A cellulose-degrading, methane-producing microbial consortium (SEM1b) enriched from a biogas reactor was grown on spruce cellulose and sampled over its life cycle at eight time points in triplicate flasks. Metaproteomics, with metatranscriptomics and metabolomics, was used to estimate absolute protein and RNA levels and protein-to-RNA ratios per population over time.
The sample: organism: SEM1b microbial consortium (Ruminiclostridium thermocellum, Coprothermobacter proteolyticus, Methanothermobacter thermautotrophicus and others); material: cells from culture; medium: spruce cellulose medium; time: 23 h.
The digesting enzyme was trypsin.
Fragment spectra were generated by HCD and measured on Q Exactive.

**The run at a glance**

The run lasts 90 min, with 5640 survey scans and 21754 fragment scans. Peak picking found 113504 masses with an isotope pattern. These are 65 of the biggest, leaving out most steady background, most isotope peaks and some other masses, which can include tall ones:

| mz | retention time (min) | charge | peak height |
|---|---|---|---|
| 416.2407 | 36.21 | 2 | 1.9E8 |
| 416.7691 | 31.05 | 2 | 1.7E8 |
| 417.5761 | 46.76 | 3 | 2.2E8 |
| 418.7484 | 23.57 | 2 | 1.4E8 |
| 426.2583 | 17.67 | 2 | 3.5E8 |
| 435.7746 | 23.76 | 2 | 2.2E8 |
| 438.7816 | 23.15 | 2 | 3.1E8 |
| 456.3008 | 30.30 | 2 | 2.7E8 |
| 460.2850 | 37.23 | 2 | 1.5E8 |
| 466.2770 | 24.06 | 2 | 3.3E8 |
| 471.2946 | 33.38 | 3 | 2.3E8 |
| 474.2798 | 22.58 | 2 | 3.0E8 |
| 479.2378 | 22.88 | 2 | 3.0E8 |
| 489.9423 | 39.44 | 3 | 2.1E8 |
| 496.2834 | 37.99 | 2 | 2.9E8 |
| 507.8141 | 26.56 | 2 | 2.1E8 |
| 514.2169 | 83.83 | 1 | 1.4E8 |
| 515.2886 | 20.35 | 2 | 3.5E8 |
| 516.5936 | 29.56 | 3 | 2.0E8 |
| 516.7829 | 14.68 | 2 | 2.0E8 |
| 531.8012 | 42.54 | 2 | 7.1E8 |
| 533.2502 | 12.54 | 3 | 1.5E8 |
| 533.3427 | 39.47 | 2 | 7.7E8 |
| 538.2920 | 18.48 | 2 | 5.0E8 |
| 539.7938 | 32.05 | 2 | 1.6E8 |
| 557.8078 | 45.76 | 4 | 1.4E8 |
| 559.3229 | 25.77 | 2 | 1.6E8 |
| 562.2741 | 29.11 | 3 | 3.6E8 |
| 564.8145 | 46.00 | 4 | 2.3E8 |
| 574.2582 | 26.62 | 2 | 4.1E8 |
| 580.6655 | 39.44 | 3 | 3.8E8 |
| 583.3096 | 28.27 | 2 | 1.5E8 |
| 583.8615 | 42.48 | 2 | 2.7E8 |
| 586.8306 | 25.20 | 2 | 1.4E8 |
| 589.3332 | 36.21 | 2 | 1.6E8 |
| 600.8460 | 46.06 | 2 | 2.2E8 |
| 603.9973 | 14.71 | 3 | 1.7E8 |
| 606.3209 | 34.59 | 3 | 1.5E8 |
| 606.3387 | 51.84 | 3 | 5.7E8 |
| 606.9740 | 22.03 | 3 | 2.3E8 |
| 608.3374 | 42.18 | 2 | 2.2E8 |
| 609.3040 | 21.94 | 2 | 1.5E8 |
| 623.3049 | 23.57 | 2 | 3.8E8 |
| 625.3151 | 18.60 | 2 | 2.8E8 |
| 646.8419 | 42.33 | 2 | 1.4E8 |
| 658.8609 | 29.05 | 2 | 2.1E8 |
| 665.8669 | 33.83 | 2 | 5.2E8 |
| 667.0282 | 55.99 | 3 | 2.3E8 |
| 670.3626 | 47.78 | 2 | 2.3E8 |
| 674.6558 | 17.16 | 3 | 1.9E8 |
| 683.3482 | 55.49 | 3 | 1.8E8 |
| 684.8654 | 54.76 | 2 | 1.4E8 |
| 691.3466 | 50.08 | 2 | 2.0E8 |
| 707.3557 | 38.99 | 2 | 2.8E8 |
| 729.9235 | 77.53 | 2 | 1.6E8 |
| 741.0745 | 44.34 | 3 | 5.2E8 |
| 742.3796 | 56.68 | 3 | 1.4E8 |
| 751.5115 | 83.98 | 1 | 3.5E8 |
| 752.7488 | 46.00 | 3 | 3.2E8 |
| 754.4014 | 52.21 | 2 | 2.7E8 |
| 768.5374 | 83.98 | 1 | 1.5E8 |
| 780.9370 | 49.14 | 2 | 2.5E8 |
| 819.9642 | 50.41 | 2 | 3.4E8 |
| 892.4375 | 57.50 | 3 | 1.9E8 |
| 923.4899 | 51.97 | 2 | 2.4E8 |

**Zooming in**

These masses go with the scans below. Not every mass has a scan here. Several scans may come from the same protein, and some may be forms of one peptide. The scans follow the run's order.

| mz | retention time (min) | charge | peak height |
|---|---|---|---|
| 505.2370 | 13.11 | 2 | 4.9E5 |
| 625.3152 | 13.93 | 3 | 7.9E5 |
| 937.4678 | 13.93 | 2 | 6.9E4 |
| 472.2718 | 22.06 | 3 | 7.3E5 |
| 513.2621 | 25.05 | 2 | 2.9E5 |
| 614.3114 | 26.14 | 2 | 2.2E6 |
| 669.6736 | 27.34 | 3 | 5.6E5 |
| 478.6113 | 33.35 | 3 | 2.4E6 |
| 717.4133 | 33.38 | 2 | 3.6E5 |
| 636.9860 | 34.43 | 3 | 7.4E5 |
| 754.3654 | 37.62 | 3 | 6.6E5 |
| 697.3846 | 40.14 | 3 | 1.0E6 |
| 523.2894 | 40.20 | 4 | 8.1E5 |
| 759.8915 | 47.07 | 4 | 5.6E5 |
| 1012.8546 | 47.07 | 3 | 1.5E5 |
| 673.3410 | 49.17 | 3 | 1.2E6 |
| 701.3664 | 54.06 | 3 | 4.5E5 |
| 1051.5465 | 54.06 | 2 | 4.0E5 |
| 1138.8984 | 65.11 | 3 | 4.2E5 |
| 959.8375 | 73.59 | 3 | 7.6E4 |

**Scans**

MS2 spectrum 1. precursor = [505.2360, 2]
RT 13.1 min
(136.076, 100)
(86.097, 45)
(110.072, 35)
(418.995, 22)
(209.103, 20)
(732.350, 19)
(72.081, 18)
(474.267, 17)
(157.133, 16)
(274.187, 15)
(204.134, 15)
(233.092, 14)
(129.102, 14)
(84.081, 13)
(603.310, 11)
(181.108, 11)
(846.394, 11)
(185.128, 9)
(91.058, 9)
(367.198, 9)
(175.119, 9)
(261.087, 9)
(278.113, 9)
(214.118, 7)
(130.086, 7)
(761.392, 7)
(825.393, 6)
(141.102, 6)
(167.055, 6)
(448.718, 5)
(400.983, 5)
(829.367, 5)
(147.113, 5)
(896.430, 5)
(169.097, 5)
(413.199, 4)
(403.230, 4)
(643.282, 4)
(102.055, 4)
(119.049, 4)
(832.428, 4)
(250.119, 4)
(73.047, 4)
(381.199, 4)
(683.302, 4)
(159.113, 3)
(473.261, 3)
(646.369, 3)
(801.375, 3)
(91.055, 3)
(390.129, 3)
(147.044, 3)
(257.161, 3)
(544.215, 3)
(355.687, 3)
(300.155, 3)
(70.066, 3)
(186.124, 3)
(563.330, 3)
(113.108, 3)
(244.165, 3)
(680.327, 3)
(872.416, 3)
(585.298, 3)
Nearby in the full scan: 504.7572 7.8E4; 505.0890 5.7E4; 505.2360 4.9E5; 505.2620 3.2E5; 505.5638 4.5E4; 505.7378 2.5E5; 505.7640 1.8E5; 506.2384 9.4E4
Candidate: YNEEAEVR
Confidence: very strong, 99%
Assignments: 72.081 is imm. V | 102.055 is imm. E | 136.076 is imm. Y | 175.119 is y1 | 250.119 is a2 | 257.161 is y2-NH3 | 261.087 is b2-NH3 | 274.187 is y2 | 278.113 is b2 | 300.155 is internal-AEV | 390.129 is b3-NH3 | 403.230 is y3 | 474.267 is y4 | 585.298 is y5-H2O | 603.310 is y5 | 732.350 is y6 | 829.367 is y7-NH3 | 846.394 is y7

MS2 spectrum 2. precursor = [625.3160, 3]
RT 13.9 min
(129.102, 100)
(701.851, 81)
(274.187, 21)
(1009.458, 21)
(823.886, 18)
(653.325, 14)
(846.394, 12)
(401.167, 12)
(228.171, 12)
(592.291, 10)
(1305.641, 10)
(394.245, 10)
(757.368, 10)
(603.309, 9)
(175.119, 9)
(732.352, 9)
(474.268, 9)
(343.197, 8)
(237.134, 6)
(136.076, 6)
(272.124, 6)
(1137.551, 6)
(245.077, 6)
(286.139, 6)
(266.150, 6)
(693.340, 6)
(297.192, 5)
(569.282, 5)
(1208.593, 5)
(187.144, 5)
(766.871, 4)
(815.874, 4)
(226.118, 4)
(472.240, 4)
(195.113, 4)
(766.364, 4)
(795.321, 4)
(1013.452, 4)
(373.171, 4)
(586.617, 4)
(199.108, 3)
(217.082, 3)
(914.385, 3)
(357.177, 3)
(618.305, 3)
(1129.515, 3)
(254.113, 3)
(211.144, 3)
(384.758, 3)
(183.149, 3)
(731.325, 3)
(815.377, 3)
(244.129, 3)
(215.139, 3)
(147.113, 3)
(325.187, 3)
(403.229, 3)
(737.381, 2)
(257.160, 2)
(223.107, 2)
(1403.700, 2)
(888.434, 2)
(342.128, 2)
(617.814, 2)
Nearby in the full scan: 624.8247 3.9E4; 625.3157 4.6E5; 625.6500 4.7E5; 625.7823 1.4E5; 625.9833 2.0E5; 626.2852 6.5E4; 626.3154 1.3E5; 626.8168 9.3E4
Compared with scan 1, the neutral mass is about 864.47 Da heavier. Shared peaks include that scan's y1, y2, y3, y4, y5, y6 and y7.
Candidate: VKDEPPAKYNEEAEVR
Confidence: very strong, 99%
Assignments: 136.076 is imm. Y | 175.119 is y1 | 195.113 is internal-PP | 211.144 is b2-NH3 | 217.082 is internal-DE-CO | 228.171 is b2 | 244.129 is internal-KD | 245.077 is internal-DE | 257.160 is y2-NH3 | 266.150 is internal-PPA | 274.187 is y2 | 297.192 is internal-PAK | 325.187 is b3-H2O | 342.128 is internal-DEP | 343.197 is b3 | 373.171 is internal-KDE | 394.245 is internal-PPAK | 403.229 is y3 | 472.240 is b4 | 474.268 is y4 | 592.291 is y15+++ | 603.309 is y5 | 653.325 is y11++ | 693.340 is y12-NH3++ | 701.851 is y12++ | 732.352 is y6 | 737.381 is b7 | 757.368 is y13-H2O++ | 815.377 is y14-NH3++ | 815.874 is y14-NH3++ iso1 | 823.886 is y14++ | 846.394 is y7 | 1009.458 is y8 | 1137.551 is y9 | 1208.593 is y10 | 1305.641 is y11

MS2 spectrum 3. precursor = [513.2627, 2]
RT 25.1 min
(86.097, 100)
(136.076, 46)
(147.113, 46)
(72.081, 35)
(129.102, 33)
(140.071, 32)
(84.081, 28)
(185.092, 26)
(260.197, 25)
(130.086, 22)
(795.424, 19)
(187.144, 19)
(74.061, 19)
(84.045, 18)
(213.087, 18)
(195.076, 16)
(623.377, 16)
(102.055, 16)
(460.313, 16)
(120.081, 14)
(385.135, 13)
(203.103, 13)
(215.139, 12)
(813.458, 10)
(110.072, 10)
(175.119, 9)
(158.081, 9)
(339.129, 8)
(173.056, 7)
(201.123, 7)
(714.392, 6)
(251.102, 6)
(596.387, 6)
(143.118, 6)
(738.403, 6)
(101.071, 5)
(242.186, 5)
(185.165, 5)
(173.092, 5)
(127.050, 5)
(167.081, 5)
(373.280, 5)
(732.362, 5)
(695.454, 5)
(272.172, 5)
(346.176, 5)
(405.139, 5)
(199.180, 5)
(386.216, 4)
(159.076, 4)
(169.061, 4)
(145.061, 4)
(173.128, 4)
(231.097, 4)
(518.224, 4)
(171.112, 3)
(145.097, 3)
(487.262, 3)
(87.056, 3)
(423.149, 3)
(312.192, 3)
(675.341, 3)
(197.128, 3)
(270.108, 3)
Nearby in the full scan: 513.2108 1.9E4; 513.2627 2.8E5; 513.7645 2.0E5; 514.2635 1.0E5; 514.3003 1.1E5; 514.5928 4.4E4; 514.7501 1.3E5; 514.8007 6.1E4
Candidate: ETGDYSILK
Confidence: very strong, 99%
Assignments: 74.061 is imm. T | 84.045 is imm. E-H2O | 84.081 is imm. K-NH3 | 86.097 is imm. L/I | 102.055 is a1 | 129.102 is y1-H2O | 130.086 is y1-NH3 | 136.076 is imm. Y | 145.061 is internal-GD-CO | 147.113 is y1 | 159.076 is internal-TG | 173.056 is internal-GD | 173.128 is internal-SI-CO | 201.123 is internal-SI | 203.103 is a2 | 213.087 is b2-H2O | 231.097 is b2 | 242.186 is y2-H2O | 251.102 is internal-YS | 260.197 is y2 | 270.108 is b3-H2O | 312.192 is y5++ | 373.280 is y3 | 385.135 is b4-H2O | 423.149 is internal-GDYS | 460.313 is y4 | 623.377 is y5 | 738.403 is y6 | 795.424 is y7

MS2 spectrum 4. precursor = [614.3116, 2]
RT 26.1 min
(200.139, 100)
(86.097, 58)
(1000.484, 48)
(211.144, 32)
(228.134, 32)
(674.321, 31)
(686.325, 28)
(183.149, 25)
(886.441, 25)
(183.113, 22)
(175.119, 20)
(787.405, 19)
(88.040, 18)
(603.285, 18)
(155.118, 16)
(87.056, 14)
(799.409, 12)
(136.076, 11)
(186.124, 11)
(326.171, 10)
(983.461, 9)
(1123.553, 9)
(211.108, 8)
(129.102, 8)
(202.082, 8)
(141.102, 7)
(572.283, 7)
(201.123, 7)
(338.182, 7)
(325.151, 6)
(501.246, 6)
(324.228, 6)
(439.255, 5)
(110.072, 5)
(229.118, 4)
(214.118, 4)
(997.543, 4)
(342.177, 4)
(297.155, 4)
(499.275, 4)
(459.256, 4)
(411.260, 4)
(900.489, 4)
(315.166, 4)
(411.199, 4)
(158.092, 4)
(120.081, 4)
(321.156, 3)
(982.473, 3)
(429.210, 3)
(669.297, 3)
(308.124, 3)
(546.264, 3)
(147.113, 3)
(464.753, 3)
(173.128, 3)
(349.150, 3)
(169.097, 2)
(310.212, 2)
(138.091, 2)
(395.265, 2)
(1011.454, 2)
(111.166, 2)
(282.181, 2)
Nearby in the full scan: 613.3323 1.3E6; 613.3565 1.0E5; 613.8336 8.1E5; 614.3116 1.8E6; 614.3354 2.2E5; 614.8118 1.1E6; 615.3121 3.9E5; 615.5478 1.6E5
Candidate: NLNSINAYYR
Confidence: very strong, 99%
Assignments: 86.097 is imm. L/I | 87.056 is a1 | 136.076 is imm. Y | 158.092 is y1-NH3 | 173.128 is internal-SI-CO | 175.119 is y1 | 183.113 is internal-SI-H2O | 200.139 is a2 | 201.123 is internal-SI | 202.082 is internal-NS | 211.108 is b2-NH3 | 228.134 is b2 | 297.155 is internal-LNS-H2O | 315.166 is internal-LNS | 321.156 is y2-NH3 | 325.151 is b3-NH3 | 338.182 is y2 | 342.177 is b3 | 349.150 is internal-NAY | 411.199 is b4-H2O | 429.210 is b4 | 501.246 is y3 | 572.283 is y4 | 669.297 is y5-NH3 | 686.325 is y5 | 799.409 is y6 | 886.441 is y7 | 982.473 is y8-H2O | 983.461 is y8-NH3 | 1000.484 is y8

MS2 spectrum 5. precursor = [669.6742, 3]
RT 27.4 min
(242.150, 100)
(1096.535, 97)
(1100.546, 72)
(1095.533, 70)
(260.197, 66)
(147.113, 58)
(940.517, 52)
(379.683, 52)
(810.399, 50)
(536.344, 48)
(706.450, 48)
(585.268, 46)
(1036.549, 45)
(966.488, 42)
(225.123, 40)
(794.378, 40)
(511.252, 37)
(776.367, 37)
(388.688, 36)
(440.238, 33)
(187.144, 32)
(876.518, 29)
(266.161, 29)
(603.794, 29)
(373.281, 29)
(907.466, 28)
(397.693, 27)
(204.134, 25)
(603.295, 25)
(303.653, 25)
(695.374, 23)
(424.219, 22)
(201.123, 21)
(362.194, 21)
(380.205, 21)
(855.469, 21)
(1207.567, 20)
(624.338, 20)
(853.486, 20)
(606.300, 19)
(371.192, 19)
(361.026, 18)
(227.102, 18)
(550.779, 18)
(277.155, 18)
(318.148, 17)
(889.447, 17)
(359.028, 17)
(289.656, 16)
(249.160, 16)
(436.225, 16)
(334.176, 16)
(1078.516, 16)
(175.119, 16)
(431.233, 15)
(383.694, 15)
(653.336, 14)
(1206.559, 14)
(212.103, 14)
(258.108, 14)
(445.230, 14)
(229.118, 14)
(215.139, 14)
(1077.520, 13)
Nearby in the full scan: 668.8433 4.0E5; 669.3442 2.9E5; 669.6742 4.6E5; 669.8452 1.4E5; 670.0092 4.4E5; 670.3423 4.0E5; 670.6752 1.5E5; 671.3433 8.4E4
Candidate: HKNPESTIC[Carbamidomethyl]SM[Oxidation]GIYILK
Confidence: very strong, 99%
Assignments: 147.113 is y1 | 187.144 is y3++ | 260.197 is y2 | 266.161 is b2 | 303.653 is b5++ | 318.148 is internal-M[Oxidation]GI | 334.176 is internal-GIY | 362.194 is b3-H2O | 373.281 is y3 | 380.205 is b3 | 388.688 is b7-H2O++ | 397.693 is b7++ | 445.230 is b8-H2O++ | 536.344 is y4 | 550.779 is y9++ | 606.300 is b5 | 706.450 is y6 | 776.367 is b7-H2O | 794.378 is b7 | 853.486 is y7 | 876.518 is y8-CH4SO | 889.447 is b8-H2O | 907.466 is b8 | 940.517 is y8 | 1036.549 is y9-CH4SO | 1100.546 is y9

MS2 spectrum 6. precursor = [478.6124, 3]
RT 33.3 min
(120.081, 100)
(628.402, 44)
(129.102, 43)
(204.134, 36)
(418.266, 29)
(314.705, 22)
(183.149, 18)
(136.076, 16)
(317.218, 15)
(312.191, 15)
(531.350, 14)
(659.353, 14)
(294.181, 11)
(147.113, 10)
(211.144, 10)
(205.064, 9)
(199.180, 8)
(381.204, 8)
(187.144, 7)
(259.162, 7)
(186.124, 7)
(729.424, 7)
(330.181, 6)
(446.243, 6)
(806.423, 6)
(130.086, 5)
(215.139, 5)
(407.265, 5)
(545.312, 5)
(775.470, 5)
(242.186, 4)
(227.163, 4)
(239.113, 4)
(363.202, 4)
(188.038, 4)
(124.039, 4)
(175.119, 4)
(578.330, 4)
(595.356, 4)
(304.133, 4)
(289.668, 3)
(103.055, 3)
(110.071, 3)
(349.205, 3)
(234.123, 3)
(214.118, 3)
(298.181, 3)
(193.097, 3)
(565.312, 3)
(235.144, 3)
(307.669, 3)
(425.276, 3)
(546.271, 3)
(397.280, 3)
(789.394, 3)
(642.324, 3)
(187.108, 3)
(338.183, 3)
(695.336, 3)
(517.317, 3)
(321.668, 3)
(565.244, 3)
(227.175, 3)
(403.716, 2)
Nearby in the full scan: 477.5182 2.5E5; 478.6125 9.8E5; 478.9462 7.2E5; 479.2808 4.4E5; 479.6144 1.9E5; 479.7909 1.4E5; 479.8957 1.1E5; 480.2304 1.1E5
Candidate: LKGM[Oxidation]VNFPITIGK
Confidence: very strong, 99%
Assignments: 120.081 is imm. F | 129.102 is y1-H2O | 130.086 is y1-NH3 | 147.113 is y1 | 183.149 is internal-PI-CO | 186.124 is y2-H2O | 187.108 is y2-NH3 | 187.144 is internal-IT-CO | 204.134 is y2 | 205.064 is internal-GM[Oxidation] | 211.144 is internal-PI | 214.118 is internal-VN | 215.139 is internal-IT | 242.186 is b2 | 294.181 is internal-PIT-H2O | 304.133 is internal-GM[Oxidation]V | 312.191 is internal-PIT | 314.705 is y6++ | 317.218 is y3 | 321.668 is b6-NH3++ | 330.181 is b6++ | 403.716 is b7++ | 418.266 is y4 | 425.276 is internal-PITI | 446.243 is b4 | 517.317 is a5 | 531.350 is y5 | 545.312 is b5 | 595.356 is b6-CH4SO | 628.402 is y6 | 642.324 is b6-NH3 | 659.353 is b6 | 775.470 is y7 | 789.394 is b7-NH3 | 806.423 is b7

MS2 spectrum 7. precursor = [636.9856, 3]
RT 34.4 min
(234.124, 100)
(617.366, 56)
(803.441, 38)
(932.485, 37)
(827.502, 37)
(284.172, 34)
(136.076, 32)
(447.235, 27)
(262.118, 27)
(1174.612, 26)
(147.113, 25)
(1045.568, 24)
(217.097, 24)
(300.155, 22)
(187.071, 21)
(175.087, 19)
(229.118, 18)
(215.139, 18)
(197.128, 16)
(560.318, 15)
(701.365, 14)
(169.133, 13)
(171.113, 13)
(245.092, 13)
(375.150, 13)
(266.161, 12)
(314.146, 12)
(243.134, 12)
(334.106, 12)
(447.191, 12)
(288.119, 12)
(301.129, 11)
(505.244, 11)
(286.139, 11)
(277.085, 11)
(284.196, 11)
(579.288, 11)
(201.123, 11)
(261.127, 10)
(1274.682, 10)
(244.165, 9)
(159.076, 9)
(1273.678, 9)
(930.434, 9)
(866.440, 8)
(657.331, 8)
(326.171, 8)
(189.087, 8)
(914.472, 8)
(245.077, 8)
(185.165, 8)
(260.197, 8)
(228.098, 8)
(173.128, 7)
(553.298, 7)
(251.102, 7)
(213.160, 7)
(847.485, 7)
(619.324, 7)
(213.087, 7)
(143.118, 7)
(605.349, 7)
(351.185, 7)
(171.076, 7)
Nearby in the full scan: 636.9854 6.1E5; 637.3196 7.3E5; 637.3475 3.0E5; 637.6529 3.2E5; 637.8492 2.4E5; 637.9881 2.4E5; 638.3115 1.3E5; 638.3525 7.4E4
Candidate: NFSTGEVEIEGSVIYHK
Confidence: very strong, 99%
Assignments: 136.076 is imm. Y | 147.113 is y1 | 159.076 is internal-TG | 171.076 is internal-ST-H2O | 185.165 is internal-VI-CO | 187.071 is internal-GE | 189.087 is internal-ST | 201.123 is internal-EV-CO | 213.160 is internal-VI | 215.139 is internal-EI-CO | 229.118 is internal-EV | 234.124 is a2 | 243.134 is internal-EI | 245.092 is b2-NH3 | 262.118 is b2 | 266.161 is y2-H2O | 284.172 is y2 | 286.139 is internal-GEV | 288.119 is internal-TGE | 300.155 is internal-IEG | 301.129 is internal-YH | 375.150 is internal-STGE | 447.235 is y3 | 560.318 is y4 | 803.441 is y7 | 914.472 is y8-H2O | 932.485 is y8 | 1045.568 is y9 | 1174.612 is y10 | 1273.678 is y11 | 1274.682 is y11 iso1

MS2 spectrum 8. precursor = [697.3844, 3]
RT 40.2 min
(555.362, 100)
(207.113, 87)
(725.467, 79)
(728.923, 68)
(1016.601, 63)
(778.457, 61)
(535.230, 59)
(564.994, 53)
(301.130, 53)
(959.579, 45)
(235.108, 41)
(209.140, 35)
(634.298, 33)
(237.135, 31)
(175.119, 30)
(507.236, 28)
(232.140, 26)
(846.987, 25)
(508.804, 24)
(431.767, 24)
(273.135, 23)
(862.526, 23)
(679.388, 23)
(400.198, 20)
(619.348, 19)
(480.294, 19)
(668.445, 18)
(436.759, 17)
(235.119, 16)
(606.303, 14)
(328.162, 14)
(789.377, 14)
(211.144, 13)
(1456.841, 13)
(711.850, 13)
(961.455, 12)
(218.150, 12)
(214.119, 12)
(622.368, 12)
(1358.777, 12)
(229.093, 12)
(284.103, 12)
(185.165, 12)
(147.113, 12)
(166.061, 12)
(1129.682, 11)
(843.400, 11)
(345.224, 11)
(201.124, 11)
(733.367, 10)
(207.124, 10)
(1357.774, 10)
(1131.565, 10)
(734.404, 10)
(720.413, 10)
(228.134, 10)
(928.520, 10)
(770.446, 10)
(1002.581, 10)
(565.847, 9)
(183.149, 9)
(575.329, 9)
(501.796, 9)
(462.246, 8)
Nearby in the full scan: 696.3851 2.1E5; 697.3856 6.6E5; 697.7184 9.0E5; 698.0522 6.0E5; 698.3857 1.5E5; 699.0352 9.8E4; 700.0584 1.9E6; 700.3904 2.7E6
Candidate: SFYHVVNNLGPHGLPLIGR
Confidence: very strong, 99%
Assignments: 175.119 is y1 | 183.149 is internal-LP-CO | 207.113 is a2 | 207.124 is internal-PH-CO | 209.140 is internal-HV-CO | 211.144 is internal-LP | 214.119 is internal-VN | 228.134 is internal-NL | 229.093 is internal-NN | 232.140 is y2 | 235.108 is b2 | 235.119 is internal-PH | 237.135 is internal-HV | 273.135 is internal-YH-CO | 301.130 is internal-YH | 328.162 is internal-VNN | 345.224 is y3 | 400.198 is internal-YHV | 431.767 is y8++ | 480.294 is y9++ | 507.236 is a4 | 508.804 is y10++ | 535.230 is b4 | 555.362 is y5 | 564.994 is y16+++ | 606.303 is a5 | 619.348 is y17+++ | 622.368 is y12++ | 634.298 is b5 | 668.445 is y6 | 679.388 is y13++ | 711.850 is b13++ | 720.413 is y14-NH3++ | 725.467 is y7 | 728.923 is y14++ | 733.367 is b6 | 778.457 is y15++ | 846.987 is y16++ | 862.526 is y8 | 928.520 is y17++ | 959.579 is y9 | 961.455 is b8 | 1016.601 is y10 | 1129.682 is y11 | 1131.565 is b10 | 1357.774 is y13 | 1358.777 is y13 iso1 | 1456.841 is y14

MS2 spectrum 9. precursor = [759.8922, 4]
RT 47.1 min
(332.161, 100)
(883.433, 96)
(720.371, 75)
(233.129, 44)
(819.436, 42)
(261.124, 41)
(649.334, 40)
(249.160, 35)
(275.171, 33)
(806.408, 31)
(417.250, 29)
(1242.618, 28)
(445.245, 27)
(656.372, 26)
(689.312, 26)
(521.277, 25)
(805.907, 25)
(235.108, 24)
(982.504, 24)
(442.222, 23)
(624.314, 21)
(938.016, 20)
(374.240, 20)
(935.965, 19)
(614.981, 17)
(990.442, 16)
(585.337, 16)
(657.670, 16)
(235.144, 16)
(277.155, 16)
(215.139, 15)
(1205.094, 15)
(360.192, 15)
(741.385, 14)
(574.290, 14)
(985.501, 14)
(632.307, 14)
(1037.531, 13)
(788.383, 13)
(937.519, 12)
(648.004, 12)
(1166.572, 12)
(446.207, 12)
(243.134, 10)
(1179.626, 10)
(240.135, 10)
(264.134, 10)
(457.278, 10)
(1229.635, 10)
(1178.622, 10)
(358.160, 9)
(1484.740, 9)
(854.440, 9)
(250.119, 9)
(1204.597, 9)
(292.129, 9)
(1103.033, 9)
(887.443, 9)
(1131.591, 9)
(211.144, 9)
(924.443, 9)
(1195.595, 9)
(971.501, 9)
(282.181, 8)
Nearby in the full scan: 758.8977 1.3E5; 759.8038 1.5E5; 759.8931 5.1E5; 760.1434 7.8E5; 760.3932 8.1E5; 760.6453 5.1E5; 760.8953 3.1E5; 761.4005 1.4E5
Candidate: IAPAYIEDVSDIHKLEPYVYAQM[Oxidation]VAGK
Confidence: strong, 90%
Assignments: 240.135 is internal-APA | 275.171 is y3 | 282.181 is b3 | 332.161 is internal-PAY | 358.160 is internal-IED | 360.192 is internal-PYV | 374.240 is y4 | 442.222 is y8++ | 445.245 is internal-PAYI | 446.207 is internal-AQM[Oxidation]V | 457.278 is y5-CH4SO | 521.277 is y5 | 574.290 is internal-PAYIE | 585.337 is y6-CH4SO | 632.307 is y6-NH3 | 649.334 is y6 | 656.372 is y7-CH4SO | 689.312 is internal-PAYIED | 720.371 is y7 | 819.436 is y8-CH4SO | 883.433 is y8 | 982.504 is y9 | 1178.622 is y11-CH4SO | 1179.626 is y11-CH4SO iso1 | 1195.595 is y21-H2O++ | 1204.597 is y21++ | 1205.094 is y21++ iso1 | 1242.618 is y11 | 1484.740 is y13

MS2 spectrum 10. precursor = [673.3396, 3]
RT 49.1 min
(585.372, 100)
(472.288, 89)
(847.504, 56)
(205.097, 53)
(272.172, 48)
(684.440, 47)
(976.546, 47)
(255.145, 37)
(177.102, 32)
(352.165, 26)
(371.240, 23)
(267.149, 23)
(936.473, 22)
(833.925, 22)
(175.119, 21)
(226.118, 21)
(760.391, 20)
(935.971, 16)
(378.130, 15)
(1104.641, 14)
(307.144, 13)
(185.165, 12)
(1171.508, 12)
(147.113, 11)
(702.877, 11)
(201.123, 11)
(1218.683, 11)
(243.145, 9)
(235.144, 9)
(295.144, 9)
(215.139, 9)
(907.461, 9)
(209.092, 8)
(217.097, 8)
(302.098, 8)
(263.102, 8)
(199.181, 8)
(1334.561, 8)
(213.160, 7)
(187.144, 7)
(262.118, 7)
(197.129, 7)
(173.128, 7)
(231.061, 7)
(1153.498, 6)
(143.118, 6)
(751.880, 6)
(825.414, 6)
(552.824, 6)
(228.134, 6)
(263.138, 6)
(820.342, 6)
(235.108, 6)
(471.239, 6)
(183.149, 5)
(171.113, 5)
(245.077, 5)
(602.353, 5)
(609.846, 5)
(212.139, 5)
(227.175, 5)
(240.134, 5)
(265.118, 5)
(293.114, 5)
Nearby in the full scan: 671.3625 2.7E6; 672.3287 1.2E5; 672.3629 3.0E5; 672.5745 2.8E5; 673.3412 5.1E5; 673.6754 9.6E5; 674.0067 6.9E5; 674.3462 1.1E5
Candidate: FGFFDDANKEYVITVPR
Confidence: very strong, 99%
Assignments: 173.128 is internal-TV-CO | 175.119 is y1 | 177.102 is a2 | 185.165 is internal-VI-CO | 187.144 is internal-IT-CO | 197.129 is internal-VP | 201.123 is internal-TV | 205.097 is b2 | 213.160 is internal-VI | 215.139 is internal-IT | 228.134 is y4-NH3++ | 231.061 is internal-DD | 235.108 is internal-FD-CO | 235.144 is internal-YV-CO | 243.145 is internal-NK | 255.145 is y2-NH3 | 263.102 is internal-FD | 263.138 is internal-YV | 265.118 is internal-EY-CO | 267.149 is internal-FF-CO | 272.172 is y2 | 293.114 is internal-EY | 295.144 is internal-FF | 302.098 is internal-DDA | 352.165 is b3 | 371.240 is y3 | 378.130 is internal-FDD | 472.288 is y4 | 552.824 is y9++ | 585.372 is y5 | 609.846 is y10++ | 684.440 is y6 | 702.877 is y12++ | 751.880 is y13-NH3++ | 760.391 is y13++ | 825.414 is y14-NH3++ | 833.925 is y14++ | 847.504 is y7 | 907.461 is y15++ | 935.971 is y16++ | 936.473 is y16++ iso1 | 976.546 is y8 | 1104.641 is y9 | 1153.498 is b10-H2O | 1171.508 is b10 | 1218.683 is y10 | 1334.561 is b11

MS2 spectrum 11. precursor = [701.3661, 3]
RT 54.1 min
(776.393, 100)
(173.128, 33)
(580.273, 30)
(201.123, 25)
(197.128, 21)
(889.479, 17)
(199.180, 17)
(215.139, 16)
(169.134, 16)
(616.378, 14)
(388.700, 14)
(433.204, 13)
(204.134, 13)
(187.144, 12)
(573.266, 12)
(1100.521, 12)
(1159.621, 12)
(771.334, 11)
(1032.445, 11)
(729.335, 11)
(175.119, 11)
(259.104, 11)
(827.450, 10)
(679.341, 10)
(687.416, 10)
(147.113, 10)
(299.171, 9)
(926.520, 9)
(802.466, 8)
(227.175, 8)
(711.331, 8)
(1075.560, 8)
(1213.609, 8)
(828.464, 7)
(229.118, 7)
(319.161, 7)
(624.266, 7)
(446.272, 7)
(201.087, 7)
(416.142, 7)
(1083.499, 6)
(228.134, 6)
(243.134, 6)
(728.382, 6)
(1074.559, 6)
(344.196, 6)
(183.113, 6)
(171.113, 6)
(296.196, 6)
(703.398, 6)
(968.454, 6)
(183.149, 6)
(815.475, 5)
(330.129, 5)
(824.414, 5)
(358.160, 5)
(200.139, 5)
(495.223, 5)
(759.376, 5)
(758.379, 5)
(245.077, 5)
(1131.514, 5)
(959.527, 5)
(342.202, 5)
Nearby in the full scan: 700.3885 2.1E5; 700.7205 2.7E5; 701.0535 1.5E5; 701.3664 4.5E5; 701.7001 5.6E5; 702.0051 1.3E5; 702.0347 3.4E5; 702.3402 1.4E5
Candidate: ITVDGNEISGNILPVFNDGK
Confidence: very strong, 99%
Assignments: 147.113 is y1 | 173.128 is internal-TV-CO | 183.113 is internal-TV-H2O | 187.144 is a2 | 197.128 is b2-H2O | 199.180 is internal-IL-CO | 200.139 is internal-NI-CO | 201.123 is internal-TV | 204.134 is y2 | 215.139 is b2 | 227.175 is internal-IL | 228.134 is internal-NI | 243.134 is internal-EI | 259.104 is internal-SGN | 296.196 is b3-H2O | 319.161 is y3 | 344.196 is internal-PVF | 388.700 is y7++ | 416.142 is internal-DGNE | 433.204 is y4 | 573.266 is internal-PVFND | 580.273 is y5 | 679.341 is y6 | 711.331 is b7-H2O | 729.335 is b7 | 758.379 is y7-H2O | 776.393 is y7 | 824.414 is b8-H2O | 889.479 is y8 | 1083.499 is b11-NH3 | 1100.521 is b11 | 1213.609 is b12
Another precursor seems to contribute: KIEDIEVVVNGSGAAGIAVTR, charge 3, m/z 700.06; its peaks: 175.119 is y1 | 446.272 is y4 | 616.378 is y6 | 687.416 is y7 | 728.382 is b6 | 815.475 is y9 | 827.450 is b7 | 926.520 is b8 | 959.527 is y11

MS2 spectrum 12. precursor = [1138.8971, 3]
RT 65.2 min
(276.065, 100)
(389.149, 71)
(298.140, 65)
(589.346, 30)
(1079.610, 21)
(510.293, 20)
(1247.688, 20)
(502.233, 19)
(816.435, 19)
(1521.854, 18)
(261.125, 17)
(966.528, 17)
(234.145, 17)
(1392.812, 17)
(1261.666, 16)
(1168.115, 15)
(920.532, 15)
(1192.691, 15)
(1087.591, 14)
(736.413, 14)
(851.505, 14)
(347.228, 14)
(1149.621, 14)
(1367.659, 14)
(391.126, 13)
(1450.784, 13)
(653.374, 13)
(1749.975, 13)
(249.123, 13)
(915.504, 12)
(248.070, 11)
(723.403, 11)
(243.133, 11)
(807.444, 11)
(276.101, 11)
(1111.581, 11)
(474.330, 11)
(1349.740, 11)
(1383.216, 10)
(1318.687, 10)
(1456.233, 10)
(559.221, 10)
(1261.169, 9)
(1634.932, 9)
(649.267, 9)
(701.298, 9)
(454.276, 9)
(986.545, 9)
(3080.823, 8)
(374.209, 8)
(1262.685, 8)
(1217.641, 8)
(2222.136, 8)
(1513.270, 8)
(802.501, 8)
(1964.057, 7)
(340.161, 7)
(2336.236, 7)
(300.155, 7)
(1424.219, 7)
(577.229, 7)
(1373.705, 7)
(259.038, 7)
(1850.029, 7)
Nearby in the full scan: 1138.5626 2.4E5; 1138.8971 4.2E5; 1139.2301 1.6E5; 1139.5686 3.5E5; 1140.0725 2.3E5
Candidate: DC[Carbamidomethyl]IIM[Oxidation]Q[Deamidated]DSVIEEDVDIESLIIDKNVYLSK at M+1
Confidence: weak, 55%
Other candidates: DC[Carbamidomethyl]IIM[Oxidation]QDSVIEEDVDIESLIIDKNVYLSK at M+2 (very weak, 35%)
Assignments (top candidate): 234.145 is y2 | 243.133 is internal-IE | 248.070 is a2 | 261.125 is internal-IM[Oxidation] | 276.065 is b2 | 347.228 is y3 | 374.209 is internal-IIM[Oxidation] | 389.149 is b3 | 502.233 is b4 | 510.293 is y4 | 649.267 is b5 | 723.403 is y6 | 851.505 is y7 | 966.528 is y8 | 1079.610 is y9 | 1111.581 is y19++ | 1168.115 is y20++ | 1192.691 is y10 | 1217.641 is y21++ | 1261.169 is y22++ | 1261.666 is y22++ iso1 | 1318.687 is y23++ | 1383.216 is y24++ | 1392.812 is y12 | 1513.270 is y26++ | 1521.854 is y13 | 1634.932 is y14 | 1749.975 is y15 | 1964.057 is y17 | 2222.136 is y19

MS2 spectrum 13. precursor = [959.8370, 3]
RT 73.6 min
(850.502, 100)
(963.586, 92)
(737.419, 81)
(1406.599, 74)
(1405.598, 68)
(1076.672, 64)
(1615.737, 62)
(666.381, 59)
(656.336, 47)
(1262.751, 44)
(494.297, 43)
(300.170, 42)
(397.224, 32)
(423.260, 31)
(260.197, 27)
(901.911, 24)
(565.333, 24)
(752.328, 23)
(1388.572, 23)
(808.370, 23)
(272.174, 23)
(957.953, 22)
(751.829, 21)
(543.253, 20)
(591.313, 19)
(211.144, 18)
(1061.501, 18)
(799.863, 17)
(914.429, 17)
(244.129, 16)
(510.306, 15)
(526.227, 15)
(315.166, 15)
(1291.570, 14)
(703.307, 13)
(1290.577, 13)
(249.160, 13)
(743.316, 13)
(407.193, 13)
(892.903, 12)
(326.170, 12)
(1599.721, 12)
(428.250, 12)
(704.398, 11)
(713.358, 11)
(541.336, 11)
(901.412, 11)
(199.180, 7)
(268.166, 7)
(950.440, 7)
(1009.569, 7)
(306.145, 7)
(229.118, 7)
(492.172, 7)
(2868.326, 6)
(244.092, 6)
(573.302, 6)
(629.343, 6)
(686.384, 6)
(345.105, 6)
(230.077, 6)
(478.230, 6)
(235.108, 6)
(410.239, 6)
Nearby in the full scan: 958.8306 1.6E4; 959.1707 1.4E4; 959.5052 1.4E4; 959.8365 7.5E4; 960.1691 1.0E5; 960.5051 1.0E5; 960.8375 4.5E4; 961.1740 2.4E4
Candidate: KGNNEIGSNFNDDPLWLILATAAYIK
Confidence: very strong, 99%
Assignments: 211.144 is internal-PL | 230.077 is internal-ND | 235.108 is internal-AY | 244.092 is internal-NE | 244.129 is internal-ATA | 260.197 is y2 | 272.174 is a3 | 300.170 is b3 | 306.145 is internal-AAY | 315.166 is internal-ATAA | 326.170 is internal-DPL | 345.105 is internal-NDD | 397.224 is internal-PLW | 407.193 is internal-TAAY | 423.260 is y3 | 492.172 is internal-FNDD | 494.297 is y4 | 510.306 is internal-PLWL | 526.227 is b5-NH3 | 543.253 is b5 | 565.333 is y5 | 656.336 is b6 | 666.381 is y6 | 703.307 is b13++ | 713.358 is b7 | 737.419 is y7 | 743.316 is b14-NH3++ | 751.829 is b14++ | 752.328 is b14++ iso1 | 799.863 is b15-NH3++ | 808.370 is b15++ | 850.502 is y8 | 892.903 is b16-NH3++ | 901.412 is b16++ | 914.429 is b9 | 957.953 is b17++ | 963.586 is y9 | 1061.501 is b10 | 1076.672 is y10 | 1262.751 is y11 | 1290.577 is b12 | 1291.570 is b12 iso1 | 1388.572 is b13-NH3 | 1405.598 is b13 | 1406.599 is b13 iso1 | 1615.737 is b15

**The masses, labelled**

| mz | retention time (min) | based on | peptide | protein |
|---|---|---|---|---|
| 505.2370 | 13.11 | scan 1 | YNEEAEVR | Glucose-1-phosphate adenylyltransferase, GlgD subunit (A3DK83) |
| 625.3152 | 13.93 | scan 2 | VKDEPPAKYNEEAEVR | Glucose-1-phosphate adenylyltransferase, GlgD subunit (A3DK83) |
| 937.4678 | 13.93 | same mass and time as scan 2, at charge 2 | VKDEPPAKYNEEAEVR | Glucose-1-phosphate adenylyltransferase, GlgD subunit (A3DK83) |
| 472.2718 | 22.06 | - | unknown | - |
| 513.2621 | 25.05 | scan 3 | ETGDYSILK | Glycosyltransferase 36 (A3DC35) |
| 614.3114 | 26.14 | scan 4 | NLNSINAYYR | Glucose-1-phosphate adenylyltransferase, GlgD subunit (A3DK83) |
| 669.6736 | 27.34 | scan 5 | HKNPESTIC[Carbamidomethyl]SM[Oxidation]GIYILK | Glucose-1-phosphate adenylyltransferase, GlgD subunit (A3DK83) |
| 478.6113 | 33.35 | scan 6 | LKGM[Oxidation]VNFPITIGK | Glucose-1-phosphate adenylyltransferase, GlgD subunit (A3DK83) |
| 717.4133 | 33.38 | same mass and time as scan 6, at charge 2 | LKGM[Oxidation]VNFPITIGK | Glucose-1-phosphate adenylyltransferase, GlgD subunit (A3DK83) |
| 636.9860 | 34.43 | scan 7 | NFSTGEVEIEGSVIYHK | Glycosyltransferase 36 (A3DC35) |
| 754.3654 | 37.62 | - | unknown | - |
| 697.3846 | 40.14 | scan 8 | SFYHVVNNLGPHGLPLIGR | Glycosyltransferase 36 (A3DC35) |
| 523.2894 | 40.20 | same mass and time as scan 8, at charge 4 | SFYHVVNNLGPHGLPLIGR | Glycosyltransferase 36 (A3DC35) |
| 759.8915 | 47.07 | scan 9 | IAPAYIEDVSDIHKLEPYVYAQM[Oxidation]VAGK | Glycosyltransferase 36 (A3DC35) |
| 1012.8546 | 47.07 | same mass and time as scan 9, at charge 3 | IAPAYIEDVSDIHKLEPYVYAQM[Oxidation]VAGK | Glycosyltransferase 36 (A3DC35) |
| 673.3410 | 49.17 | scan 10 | FGFFDDANKEYVITVPR | Glycosyltransferase 36 (A3DC35) |
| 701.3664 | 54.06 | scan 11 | ITVDGNEISGNILPVFNDGK | Glycosyltransferase 36 (A3DC35) |
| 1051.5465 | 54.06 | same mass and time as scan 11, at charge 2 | ITVDGNEISGNILPVFNDGK | Glycosyltransferase 36 (A3DC35) |
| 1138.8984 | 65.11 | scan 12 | DC[Carbamidomethyl]IIM[Oxidation]Q[Deamidated]DSVIEEDVDIESLIIDKNVYLSK at M+1 (uncertain) | Glucose-1-phosphate adenylyltransferase, GlgD subunit (A3DK83) |
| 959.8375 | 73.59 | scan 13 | KGNNEIGSNFNDDPLWLILATAAYIK | Glycosyltransferase 36 (A3DC35) |

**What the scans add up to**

- Scans 1, 2, 4, 5, 6 and 12: 6 peptides of Glucose-1-phosphate adenylyltransferase, GlgD subunit (Cthe_3167, A3DK83, Acetivibrio thermocellus). These scans cover residues 183-199, 243-252, 277-292, 325-353 and 357-369 of its 373 residues.
- Scans 3, 7, 8, 9, 10, 11 and 13: 7 peptides of Glycosyltransferase 36 (Cthe_0275, A3DC35, Acetivibrio thermocellus). These scans cover residues 3-19, 167-183, 404-438, 460-478, 678-704 and 783-802 of its 811 residues.